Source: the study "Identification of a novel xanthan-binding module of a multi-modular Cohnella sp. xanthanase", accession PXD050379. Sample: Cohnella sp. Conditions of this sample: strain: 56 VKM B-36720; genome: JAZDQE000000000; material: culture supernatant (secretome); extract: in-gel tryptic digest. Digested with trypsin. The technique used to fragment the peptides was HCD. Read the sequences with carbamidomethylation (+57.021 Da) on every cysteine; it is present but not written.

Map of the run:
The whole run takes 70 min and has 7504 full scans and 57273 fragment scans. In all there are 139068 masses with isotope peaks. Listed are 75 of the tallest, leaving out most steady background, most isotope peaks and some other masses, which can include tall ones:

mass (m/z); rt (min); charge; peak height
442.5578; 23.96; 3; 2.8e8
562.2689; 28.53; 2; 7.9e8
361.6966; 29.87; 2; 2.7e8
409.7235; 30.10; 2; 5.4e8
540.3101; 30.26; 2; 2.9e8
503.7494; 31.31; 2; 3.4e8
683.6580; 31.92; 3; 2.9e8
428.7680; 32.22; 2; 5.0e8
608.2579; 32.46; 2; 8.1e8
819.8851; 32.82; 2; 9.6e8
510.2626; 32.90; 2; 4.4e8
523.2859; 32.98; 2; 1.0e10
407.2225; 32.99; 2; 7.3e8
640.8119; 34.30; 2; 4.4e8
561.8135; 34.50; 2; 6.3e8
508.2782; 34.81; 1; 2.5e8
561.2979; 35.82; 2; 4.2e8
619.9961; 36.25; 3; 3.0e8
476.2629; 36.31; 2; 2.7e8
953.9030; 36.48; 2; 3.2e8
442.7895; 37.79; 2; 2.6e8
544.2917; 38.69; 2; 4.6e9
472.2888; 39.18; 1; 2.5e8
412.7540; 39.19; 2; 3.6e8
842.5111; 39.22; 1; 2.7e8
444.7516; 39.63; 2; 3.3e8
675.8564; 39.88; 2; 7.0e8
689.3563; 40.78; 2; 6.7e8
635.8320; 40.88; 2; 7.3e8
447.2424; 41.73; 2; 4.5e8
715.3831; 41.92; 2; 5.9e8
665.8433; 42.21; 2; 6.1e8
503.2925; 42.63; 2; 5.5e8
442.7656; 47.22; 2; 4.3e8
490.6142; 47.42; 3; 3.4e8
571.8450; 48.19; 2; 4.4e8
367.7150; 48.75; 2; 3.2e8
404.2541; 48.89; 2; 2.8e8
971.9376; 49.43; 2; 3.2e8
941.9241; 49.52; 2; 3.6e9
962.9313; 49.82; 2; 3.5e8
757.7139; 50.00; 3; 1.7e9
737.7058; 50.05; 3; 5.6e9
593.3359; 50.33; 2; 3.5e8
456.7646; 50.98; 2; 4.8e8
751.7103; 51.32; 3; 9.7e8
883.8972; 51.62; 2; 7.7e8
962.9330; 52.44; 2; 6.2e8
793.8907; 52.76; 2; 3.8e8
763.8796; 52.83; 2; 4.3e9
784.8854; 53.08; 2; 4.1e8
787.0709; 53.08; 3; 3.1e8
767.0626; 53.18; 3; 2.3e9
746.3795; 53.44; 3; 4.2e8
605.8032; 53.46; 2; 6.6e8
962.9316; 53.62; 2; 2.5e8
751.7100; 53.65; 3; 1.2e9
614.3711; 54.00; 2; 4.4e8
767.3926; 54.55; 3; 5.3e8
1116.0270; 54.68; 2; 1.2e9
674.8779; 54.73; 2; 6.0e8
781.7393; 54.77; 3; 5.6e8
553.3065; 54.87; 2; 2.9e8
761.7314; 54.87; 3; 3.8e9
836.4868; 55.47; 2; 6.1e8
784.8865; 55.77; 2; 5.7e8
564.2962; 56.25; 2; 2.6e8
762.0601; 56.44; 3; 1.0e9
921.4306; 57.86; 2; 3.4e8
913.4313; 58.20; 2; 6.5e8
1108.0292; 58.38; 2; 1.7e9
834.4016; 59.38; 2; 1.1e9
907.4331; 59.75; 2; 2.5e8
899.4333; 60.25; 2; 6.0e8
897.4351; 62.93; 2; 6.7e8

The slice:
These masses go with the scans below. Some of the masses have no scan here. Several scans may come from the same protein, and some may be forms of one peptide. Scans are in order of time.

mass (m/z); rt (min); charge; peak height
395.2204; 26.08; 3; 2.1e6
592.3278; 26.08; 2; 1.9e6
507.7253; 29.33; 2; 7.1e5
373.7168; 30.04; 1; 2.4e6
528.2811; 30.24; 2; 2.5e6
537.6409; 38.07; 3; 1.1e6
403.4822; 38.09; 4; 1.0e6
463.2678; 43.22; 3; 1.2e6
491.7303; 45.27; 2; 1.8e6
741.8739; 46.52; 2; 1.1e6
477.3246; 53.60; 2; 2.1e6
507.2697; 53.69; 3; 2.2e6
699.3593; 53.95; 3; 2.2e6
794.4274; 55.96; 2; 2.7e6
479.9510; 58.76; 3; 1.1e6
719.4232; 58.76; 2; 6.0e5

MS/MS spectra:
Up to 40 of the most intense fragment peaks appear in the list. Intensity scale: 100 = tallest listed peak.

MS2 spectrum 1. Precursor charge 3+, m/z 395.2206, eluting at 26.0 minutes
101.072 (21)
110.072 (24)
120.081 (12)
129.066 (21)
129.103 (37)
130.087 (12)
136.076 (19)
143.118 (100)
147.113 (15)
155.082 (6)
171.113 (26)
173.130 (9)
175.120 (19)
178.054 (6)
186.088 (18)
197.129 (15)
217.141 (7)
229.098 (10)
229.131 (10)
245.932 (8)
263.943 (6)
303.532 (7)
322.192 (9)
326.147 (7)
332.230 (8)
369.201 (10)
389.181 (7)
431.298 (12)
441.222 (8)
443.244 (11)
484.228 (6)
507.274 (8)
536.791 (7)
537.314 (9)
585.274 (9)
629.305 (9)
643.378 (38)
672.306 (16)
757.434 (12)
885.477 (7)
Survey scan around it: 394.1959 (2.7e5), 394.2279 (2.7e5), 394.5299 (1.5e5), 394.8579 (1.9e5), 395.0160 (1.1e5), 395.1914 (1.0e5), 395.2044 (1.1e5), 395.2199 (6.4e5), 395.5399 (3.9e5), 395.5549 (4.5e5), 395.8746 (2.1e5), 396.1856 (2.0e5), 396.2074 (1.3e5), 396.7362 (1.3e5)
Annotation: 101.072 = int. GA-28, 129.066 = int. GA, 129.103 = y1-18, 130.087 = y1-17, 143.118 = a2, 147.113 = y1, 171.113 = b2, 186.088 = int. AN, 322.192 = y6(2+), 332.230 = y3, 431.298 = y4, 443.244 = y9(2+), 507.274 = y11(2+), 643.378 = y6, 885.477 = y9
Rank 1: GLGAGANPDVGKK, probability 0.99
Source protein: Cell division protein FtsZ (ftsZ, A0ABT6TJY6, Cohnella hashimotonis)

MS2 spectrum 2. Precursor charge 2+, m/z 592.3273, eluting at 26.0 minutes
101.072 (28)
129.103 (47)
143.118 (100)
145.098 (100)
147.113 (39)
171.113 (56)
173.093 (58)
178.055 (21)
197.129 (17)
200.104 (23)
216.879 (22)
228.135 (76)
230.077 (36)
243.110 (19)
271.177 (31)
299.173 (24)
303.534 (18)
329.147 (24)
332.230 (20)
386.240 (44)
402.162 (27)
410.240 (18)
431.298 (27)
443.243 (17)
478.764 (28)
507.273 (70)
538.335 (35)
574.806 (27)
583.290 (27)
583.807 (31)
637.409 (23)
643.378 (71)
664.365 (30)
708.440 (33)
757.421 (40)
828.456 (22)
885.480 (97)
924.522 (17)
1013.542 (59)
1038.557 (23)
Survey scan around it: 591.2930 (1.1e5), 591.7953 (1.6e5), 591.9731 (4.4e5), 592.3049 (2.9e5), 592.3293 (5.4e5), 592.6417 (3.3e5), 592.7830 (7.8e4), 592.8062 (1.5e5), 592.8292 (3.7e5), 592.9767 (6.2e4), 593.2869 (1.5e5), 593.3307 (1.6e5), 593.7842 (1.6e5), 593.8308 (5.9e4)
The same neutral mass as scan 1, in a different charge state and at about the same time. Recurring here: that scan's b2, y1, y3, y4, y6, y9, y9(2+) and y11(2+).
Annotation: 129.103 = y1-18, 143.118 = a2, 147.113 = y1, 171.113 = b2, 200.104 = int. AGA, 228.135 = b3, 243.110 = int. GAN, 271.177 = a4, 299.173 = b4, 332.230 = y3, 431.298 = y4, 443.243 = y9(2+), 478.764 = y10(2+), 507.273 = y11(2+), 583.807 = p-17(2+), 643.378 = y6, 757.421 = y7, 828.456 = y8, 885.480 = y9, 1013.542 = y11
Rank 1: GLGAGANPDVGKK, probability 0.99
Source protein: Cell division protein FtsZ (ftsZ, A0ABT6TJY6, Cohnella hashimotonis)

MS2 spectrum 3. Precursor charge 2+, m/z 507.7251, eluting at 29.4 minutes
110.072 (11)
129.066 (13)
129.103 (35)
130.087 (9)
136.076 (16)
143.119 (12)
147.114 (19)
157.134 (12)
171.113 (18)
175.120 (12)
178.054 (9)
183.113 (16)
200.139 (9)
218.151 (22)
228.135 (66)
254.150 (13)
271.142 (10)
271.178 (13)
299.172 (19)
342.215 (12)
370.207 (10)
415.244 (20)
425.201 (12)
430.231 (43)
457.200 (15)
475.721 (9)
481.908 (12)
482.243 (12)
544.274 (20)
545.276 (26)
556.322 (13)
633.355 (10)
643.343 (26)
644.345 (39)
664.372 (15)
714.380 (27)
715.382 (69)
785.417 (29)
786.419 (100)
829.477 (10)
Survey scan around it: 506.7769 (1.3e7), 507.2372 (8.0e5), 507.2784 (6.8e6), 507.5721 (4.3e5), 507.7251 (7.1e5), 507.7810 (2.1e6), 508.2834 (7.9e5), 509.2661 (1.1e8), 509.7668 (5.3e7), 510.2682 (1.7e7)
Annotation: 171.113 = a2, 175.120 = y1, 425.201 = y7-64(2+), 457.200 = y7(2+), 475.721 = p-64(2+)
Rank 1: TPM[Oxidation]M[Oxidation]EAFR, probability 0.90
Source protein: Cell division protein FtsZ (ftsZ, A0ABT6TJY6, Cohnella hashimotonis)

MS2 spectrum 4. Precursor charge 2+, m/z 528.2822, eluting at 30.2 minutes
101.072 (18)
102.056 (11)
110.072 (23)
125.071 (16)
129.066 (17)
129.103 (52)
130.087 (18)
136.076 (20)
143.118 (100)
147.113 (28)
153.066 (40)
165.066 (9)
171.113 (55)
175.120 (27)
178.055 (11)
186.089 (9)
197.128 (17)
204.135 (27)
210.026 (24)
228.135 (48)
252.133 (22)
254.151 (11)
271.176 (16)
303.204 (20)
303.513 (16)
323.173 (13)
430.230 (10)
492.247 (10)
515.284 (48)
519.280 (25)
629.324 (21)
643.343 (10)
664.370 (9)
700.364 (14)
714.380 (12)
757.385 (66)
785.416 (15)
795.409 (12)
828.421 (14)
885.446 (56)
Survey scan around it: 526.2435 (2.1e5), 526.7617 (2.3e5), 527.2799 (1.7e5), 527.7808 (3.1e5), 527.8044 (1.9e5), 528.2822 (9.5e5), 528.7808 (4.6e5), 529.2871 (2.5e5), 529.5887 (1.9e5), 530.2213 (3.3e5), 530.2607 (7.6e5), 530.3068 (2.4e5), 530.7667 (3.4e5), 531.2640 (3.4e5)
Against scan 1, this peptide measures about 128.09 Da lighter. Recurring here: that scan's b2 and y1. Shifted by that mass: scan 1's y3 to 204.135 (y2 here), y4 to 303.204 (y3 here), y6 to 515.284 (y5 here), y9 to 757.385 (y8 here).
Annotation: 101.072 = int. GA-28, 129.066 = int. GA, 129.103 = y1-18, 130.087 = y1-17, 143.118 = a2, 147.113 = y1, 171.113 = b2, 186.089 = int. AN, 204.135 = y2, 228.135 = b3, 303.204 = y3, 515.284 = y5, 629.324 = y6, 700.364 = y7, 757.385 = y8, 828.421 = y9, 885.446 = y10
Rank 1: GLGAGANPDVGK, probability 0.99
Source protein: Cell division protein FtsZ (ftsZ, A0ABT6TJY6, Cohnella hashimotonis)

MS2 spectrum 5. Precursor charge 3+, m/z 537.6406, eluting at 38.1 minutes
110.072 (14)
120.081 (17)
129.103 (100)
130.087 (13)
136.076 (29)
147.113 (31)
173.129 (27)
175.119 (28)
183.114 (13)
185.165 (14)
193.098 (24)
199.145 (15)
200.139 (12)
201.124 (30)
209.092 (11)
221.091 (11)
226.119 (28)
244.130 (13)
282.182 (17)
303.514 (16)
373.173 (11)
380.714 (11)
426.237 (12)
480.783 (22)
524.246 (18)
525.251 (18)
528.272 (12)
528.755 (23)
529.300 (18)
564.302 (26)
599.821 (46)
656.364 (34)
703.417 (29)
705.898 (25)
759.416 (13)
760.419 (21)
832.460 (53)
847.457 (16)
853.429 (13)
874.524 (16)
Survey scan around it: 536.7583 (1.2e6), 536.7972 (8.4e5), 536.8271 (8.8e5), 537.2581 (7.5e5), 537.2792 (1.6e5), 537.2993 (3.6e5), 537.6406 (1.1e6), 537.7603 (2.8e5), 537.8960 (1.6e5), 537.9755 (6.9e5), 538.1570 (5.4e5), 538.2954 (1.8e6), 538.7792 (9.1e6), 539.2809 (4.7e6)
Annotation: 110.072 = H immonium, 120.081 = F immonium, 173.129 = a2, 175.119 = y1, 183.114 = b2-18, 201.124 = b2, 282.182 = b3-18, 564.302 = y10(2+), 599.821 = y11(2+), 656.364 = y12(2+), 705.898 = y13(2+)
Rank 1: VTVIATGFEHKGPVR, probability 0.90
Source protein: Cell division protein FtsZ (ftsZ, A0ABT6TJY6, Cohnella hashimotonis)

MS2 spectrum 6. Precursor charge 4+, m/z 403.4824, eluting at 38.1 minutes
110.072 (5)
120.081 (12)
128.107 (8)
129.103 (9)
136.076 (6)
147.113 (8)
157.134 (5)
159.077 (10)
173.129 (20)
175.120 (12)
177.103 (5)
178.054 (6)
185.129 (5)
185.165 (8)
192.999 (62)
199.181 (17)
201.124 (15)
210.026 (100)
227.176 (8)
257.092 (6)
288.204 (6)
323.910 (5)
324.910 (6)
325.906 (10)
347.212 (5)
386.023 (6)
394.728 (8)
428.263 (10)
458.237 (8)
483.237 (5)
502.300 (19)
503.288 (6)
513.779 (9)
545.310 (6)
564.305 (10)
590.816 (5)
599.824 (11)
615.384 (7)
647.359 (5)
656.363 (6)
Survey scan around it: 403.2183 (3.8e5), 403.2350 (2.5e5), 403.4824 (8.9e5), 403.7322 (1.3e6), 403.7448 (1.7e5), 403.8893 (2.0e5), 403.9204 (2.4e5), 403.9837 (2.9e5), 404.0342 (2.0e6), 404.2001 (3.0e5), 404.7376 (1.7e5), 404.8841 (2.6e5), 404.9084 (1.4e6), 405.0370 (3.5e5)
The same neutral mass as scan 5, in a different charge state and at about the same time. Shared peaks include that scan's b2, y1, y10(2+), y11(2+) and y12(2+).
Annotation: 110.072 = H immonium, 120.081 = F immonium, 173.129 = a2, 175.120 = y1, 201.124 = b2, 347.212 = y6(2+), 428.263 = y4, 513.779 = y9(2+), 564.305 = y10(2+), 590.816 = y11-18(2+), 599.824 = y11(2+), 647.359 = y12-18(2+), 656.363 = y12(2+)
Rank 1: VTVIATGFEHKGPVR, probability 0.99
Source protein: Cell division protein FtsZ (ftsZ, A0ABT6TJY6, Cohnella hashimotonis)

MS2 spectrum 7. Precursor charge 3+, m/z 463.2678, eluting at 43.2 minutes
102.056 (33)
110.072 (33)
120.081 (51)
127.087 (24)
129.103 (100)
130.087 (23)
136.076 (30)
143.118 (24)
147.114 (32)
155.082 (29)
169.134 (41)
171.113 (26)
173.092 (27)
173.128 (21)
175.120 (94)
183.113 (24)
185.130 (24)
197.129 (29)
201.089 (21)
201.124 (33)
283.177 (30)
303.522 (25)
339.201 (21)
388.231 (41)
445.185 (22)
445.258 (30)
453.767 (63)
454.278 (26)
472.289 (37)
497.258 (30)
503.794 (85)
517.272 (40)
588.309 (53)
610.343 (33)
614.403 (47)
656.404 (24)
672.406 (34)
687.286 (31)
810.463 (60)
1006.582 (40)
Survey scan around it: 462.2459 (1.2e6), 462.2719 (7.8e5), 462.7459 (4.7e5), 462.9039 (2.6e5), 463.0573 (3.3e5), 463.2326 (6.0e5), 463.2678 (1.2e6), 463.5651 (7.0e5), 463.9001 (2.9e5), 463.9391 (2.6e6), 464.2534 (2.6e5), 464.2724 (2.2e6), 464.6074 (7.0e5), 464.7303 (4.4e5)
Annotation: no ion series assigned
Rank 1: unknown

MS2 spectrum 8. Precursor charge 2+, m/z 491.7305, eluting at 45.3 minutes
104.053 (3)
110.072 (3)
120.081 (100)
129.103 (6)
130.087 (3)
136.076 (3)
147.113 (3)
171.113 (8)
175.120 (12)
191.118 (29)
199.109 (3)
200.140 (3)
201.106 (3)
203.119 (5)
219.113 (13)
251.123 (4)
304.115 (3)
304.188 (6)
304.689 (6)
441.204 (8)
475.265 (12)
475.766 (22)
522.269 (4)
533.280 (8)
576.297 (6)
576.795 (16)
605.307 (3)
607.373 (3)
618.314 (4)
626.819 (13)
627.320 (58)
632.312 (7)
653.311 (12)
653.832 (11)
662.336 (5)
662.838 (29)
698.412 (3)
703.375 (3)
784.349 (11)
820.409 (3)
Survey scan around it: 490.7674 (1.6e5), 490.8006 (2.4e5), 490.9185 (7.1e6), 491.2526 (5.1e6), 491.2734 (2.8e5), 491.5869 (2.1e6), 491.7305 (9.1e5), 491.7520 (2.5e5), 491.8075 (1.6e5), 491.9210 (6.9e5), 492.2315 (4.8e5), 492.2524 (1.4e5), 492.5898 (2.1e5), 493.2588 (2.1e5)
Annotation: 104.053 = M immonium, 120.081 = F immonium, 171.113 = a2, 175.120 = y1, 199.109 = b2, 441.204 = y7(2+), 522.269 = y4, 653.311 = y5, 784.349 = y6
Rank 1: TPMMEAFR, probability 0.99
Source protein: Cell division protein FtsZ (ftsZ, A0ABT6TJY6, Cohnella hashimotonis)

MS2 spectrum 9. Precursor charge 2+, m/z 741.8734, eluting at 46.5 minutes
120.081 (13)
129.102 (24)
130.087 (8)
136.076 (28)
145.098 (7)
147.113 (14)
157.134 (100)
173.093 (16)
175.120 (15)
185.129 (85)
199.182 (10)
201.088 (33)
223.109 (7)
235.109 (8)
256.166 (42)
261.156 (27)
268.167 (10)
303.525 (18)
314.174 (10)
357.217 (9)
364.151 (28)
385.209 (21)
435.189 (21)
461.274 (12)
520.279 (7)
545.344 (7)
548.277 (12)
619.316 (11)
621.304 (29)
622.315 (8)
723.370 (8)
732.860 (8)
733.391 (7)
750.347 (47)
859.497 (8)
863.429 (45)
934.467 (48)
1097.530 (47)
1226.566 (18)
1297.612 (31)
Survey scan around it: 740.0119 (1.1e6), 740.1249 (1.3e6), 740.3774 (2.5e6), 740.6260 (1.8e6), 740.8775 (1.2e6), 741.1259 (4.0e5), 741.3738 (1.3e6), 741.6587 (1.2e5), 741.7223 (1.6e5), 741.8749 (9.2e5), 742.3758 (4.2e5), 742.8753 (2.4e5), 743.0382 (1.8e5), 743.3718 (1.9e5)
Annotation: 129.102 = y1-18, 130.087 = y1-17, 136.076 = Y immonium, 147.113 = y1, 157.134 = a2, 173.093 = int. AE-28, 185.129 = b2, 201.088 = int. AE, 235.109 = int. YA, 256.166 = b3, 261.156 = y2, 314.174 = int. IAE, 357.217 = y3-17, 364.151 = int. AEY, 385.209 = b4, 435.189 = int. AEYA, 461.274 = y4, 520.279 = a5, 548.277 = b5, 619.316 = b6, 621.304 = y5, 732.860 = p-17(2+), 750.347 = y6, 863.429 = y7, 934.467 = y8, 1097.530 = y9, 1226.566 = y10, 1297.612 = y11
Rank 1: AIAEYAIECSINK picked at isotope +1, probability 0.99
Source protein: Acyl-CoA dehydrogenase family protein (KB449_17065, A0ABT6TK69, Cohnella hashimotonis)

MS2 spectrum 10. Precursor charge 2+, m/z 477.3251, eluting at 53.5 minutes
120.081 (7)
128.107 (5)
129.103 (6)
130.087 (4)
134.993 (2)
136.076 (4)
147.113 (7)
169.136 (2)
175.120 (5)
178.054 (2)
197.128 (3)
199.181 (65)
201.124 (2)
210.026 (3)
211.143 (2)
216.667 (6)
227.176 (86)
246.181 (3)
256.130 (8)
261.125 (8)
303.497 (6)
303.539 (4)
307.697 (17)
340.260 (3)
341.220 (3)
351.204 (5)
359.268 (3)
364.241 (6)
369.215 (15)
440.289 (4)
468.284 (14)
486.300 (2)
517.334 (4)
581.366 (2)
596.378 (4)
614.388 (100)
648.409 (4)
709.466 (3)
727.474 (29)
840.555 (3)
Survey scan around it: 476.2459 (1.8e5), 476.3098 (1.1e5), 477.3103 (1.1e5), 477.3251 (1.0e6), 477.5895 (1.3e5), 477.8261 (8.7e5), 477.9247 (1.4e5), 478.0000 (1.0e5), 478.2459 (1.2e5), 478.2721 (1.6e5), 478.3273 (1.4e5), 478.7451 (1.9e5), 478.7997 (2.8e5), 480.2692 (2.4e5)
Annotation: 129.103 = y1-18, 130.087 = y1-17, 147.113 = y1, 199.181 = a2, 211.143 = int. IP, 227.176 = b2, 246.181 = y2, 256.130 = int. PGT, 307.697 = y6(2+), 340.260 = b3, 359.268 = y3, 364.241 = y7(2+), 369.215 = int. IPGT, 468.284 = int. PGTLV, 517.334 = y5, 596.378 = y6-18, 614.388 = y6, 709.466 = y7-18, 727.474 = y7, 840.555 = y8
Rank 1: LLIPGTLVK, probability 0.99
Source protein: Acyl-CoA dehydrogenase family protein (KB449_17065, A0ABT6TK69, Cohnella hashimotonis)

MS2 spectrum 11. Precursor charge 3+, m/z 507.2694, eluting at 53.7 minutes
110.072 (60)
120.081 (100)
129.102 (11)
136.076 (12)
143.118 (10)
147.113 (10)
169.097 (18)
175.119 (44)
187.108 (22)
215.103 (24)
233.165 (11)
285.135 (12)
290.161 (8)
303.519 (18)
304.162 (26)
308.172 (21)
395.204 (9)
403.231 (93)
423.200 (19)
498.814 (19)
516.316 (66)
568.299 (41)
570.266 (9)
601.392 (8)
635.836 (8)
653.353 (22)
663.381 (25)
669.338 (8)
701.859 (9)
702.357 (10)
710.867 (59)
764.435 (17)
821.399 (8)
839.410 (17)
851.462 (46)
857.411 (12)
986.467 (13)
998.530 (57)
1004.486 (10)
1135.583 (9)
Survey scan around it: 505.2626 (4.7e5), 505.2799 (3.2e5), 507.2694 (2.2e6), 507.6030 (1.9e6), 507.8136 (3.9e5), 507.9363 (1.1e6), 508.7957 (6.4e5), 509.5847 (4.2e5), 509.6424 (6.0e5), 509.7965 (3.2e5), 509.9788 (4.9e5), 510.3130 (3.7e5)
Annotation: 110.072 = H immonium, 120.081 = F immonium, 175.119 = y1, 187.108 = a2, 215.103 = b2, 285.135 = int. HF, 304.162 = y2, 308.172 = int. GLH, 403.231 = y3, 423.200 = int. DGLH, 516.316 = y4, 568.299 = y9(2+), 653.353 = y11(2+), 663.381 = y5, 669.338 = b6, 701.859 = y12-18(2+), 702.357 = y12-17(2+), 710.867 = y12(2+), 764.435 = y6, 839.410 = b8-18, 851.462 = y7, 857.411 = b8, 986.467 = b9-18, 998.530 = y8, 1004.486 = b9, 1135.583 = y9
Rank 1: VDGLHFSTFIVER, probability 0.99
Source protein: Acyl-CoA dehydrogenase family protein (KB449_17065, A0ABT6TK69, Cohnella hashimotonis)

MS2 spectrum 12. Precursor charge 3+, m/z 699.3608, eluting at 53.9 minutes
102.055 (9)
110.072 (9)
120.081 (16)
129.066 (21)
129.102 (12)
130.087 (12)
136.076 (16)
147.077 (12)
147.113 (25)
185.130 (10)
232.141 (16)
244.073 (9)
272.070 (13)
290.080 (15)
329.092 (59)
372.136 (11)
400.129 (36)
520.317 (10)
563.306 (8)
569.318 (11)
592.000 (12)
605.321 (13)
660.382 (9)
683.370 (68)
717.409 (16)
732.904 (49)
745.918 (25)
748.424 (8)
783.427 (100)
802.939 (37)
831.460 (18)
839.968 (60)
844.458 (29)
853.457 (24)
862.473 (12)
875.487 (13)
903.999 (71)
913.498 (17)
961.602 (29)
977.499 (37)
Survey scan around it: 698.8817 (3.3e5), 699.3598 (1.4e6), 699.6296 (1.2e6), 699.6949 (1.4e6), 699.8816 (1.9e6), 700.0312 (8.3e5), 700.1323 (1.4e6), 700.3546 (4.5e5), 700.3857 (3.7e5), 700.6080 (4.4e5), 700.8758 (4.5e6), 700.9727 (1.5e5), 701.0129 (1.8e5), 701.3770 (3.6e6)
Annotation: 102.055 = a1, 120.081 = F immonium, 129.066 = int. GA, 185.130 = int. AL, 232.141 = y2, 272.070 = b2-18, 290.080 = b2, 329.092 = b3-18, 400.129 = b4-18, 605.321 = y10(2+), 683.370 = y12(2+), 732.904 = y13(2+), 783.427 = y14(2+), 831.460 = y15-17(2+), 839.968 = y15(2+), 875.487 = y16(2+), 903.999 = y17(2+)
Rank 1: ECGALTVGVVTRPFTFEGR, probability 0.90
Source protein: Cell division protein FtsZ (ftsZ, A0ABT6TJY6, Cohnella hashimotonis)

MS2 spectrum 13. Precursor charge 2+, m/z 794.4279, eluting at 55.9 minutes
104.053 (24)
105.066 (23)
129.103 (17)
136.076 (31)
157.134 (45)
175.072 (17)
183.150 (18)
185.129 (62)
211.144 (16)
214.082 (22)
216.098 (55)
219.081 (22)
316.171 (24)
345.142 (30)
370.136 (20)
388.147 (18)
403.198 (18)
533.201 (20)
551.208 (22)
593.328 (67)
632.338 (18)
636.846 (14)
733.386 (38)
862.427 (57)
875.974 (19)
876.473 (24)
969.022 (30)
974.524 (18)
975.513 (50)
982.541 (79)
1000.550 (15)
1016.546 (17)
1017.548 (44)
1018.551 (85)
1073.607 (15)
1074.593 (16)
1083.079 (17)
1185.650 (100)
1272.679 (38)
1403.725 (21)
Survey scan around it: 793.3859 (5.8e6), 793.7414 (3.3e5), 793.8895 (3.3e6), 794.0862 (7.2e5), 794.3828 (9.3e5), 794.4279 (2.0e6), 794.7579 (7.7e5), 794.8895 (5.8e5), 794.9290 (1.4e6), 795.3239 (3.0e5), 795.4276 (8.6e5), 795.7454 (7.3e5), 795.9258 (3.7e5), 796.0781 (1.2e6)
Annotation: 104.053 = M immonium, 157.134 = a2, 183.150 = int. PL-28, 185.129 = b2, 211.144 = int. PL, 219.081 = int. MS, 316.171 = b3, 403.198 = b4, 593.328 = y11(2+), 632.338 = y6, 636.846 = y12(2+), 733.386 = y7, 862.427 = y8, 975.513 = y9, 1185.650 = y11, 1272.679 = y12, 1403.725 = y13
Rank 1: AIMSPLLETSIEGAR, probability 0.99
Source protein: Cell division protein FtsZ (ftsZ, A0ABT6TJY6, Cohnella hashimotonis)

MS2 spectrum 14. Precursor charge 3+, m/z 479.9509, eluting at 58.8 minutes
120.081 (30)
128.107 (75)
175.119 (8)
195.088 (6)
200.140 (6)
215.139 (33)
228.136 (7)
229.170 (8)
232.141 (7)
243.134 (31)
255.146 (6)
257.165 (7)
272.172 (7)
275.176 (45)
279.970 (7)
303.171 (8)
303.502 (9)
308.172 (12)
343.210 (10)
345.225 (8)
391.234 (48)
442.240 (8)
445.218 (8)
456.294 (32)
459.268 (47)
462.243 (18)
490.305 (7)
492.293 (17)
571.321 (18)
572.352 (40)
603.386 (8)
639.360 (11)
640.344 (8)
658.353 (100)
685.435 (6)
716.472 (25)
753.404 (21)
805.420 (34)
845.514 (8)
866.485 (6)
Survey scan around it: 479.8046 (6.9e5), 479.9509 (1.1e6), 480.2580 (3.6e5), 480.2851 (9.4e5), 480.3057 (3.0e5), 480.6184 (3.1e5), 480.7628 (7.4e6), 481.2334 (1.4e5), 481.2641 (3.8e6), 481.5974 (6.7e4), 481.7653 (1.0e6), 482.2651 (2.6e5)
Annotation: 120.081 = F immonium, 175.119 = y1, 195.088 = b2, 232.141 = y2, 308.172 = b3, 345.225 = y3, 442.240 = y4-17, 459.268 = y4, 492.293 = b5, 572.352 = y5, 639.360 = b6, 685.435 = y6, 753.404 = b7, 866.485 = b8
Rank 1: GHLIAFNILNIGR, probability 0.99
Source protein: Acyl-CoA dehydrogenase family protein (KB449_17065, A0ABT6TK69, Cohnella hashimotonis)

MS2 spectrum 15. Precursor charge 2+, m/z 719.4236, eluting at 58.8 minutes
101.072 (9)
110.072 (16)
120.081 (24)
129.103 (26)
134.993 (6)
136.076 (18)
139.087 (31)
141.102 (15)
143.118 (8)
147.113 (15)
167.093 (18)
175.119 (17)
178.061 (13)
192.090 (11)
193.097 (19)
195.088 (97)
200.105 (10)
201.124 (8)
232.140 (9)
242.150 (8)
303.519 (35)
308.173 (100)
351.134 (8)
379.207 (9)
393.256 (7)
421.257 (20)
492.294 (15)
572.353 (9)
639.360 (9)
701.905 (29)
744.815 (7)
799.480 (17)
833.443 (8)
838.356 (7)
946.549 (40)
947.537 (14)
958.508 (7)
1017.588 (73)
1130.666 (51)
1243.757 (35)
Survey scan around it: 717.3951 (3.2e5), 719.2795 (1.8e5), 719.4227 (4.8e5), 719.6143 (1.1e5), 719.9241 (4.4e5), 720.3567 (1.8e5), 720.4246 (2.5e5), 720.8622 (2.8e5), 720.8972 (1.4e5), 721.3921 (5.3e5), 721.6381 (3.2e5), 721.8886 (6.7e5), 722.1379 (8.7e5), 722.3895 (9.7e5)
The same neutral mass as scan 14, in a different charge state and at about the same time. The peaks in common include that scan's b2, b3, b5, b6, y1, y2 and y5.
Annotation: 110.072 = H immonium, 120.081 = F immonium, 167.093 = a2, 175.119 = y1, 195.088 = b2, 232.140 = y2, 308.173 = b3, 421.257 = b4, 492.294 = b5, 572.353 = y5, 639.360 = b6, 799.480 = y7, 946.549 = y8, 1017.588 = y9, 1130.666 = y10, 1243.757 = y11
Rank 1: GHLIAFNILNIGR, probability 0.99
Source protein: Acyl-CoA dehydrogenase family protein (KB449_17065, A0ABT6TK69, Cohnella hashimotonis)

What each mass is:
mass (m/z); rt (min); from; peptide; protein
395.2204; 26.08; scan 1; GLGAGANPDVGKK; ftsZ
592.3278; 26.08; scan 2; GLGAGANPDVGKK; ftsZ
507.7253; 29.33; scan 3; TPM[Oxidation]M[Oxidation]EAFR; ftsZ
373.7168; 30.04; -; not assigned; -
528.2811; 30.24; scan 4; GLGAGANPDVGK; ftsZ
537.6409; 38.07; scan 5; VTVIATGFEHKGPVR; ftsZ
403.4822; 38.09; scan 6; VTVIATGFEHKGPVR; ftsZ
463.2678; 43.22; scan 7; not assigned; -
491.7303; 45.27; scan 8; TPMMEAFR; ftsZ
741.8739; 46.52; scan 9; AIAEYAIECSINK picked at isotope +1; Acyl-CoA dehydrogenase family protein (A0ABT6TK69)
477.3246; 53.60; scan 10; LLIPGTLVK; Acyl-CoA dehydrogenase family protein (A0ABT6TK69)
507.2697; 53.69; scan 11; VDGLHFSTFIVER; Acyl-CoA dehydrogenase family protein (A0ABT6TK69)
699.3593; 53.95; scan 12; ECGALTVGVVTRPFTFEGR; ftsZ
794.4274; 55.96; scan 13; AIMSPLLETSIEGAR; ftsZ
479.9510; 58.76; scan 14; GHLIAFNILNIGR; Acyl-CoA dehydrogenase family protein (A0ABT6TK69)
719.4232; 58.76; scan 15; GHLIAFNILNIGR; Acyl-CoA dehydrogenase family protein (A0ABT6TK69)

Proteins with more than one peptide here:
- Scans 1, 2, 3, 4, 5, 6, 8, 12 and 13: 6 peptides of Cell division protein FtsZ (ftsZ, A0ABT6TJY6, Cohnella hashimotonis). These scans cover residues 68-80, 123-141, 177-184, 244-258 and 308-322 of its 377 residues.
- Scans 9, 10, 11, 14 and 15: 4 peptides of Acyl-CoA dehydrogenase family protein (KB449_17065, A0ABT6TK69, Cohnella hashimotonis). These scans cover residues 199-211, 254-266, 350-362 and 413-421 of its 594 residues.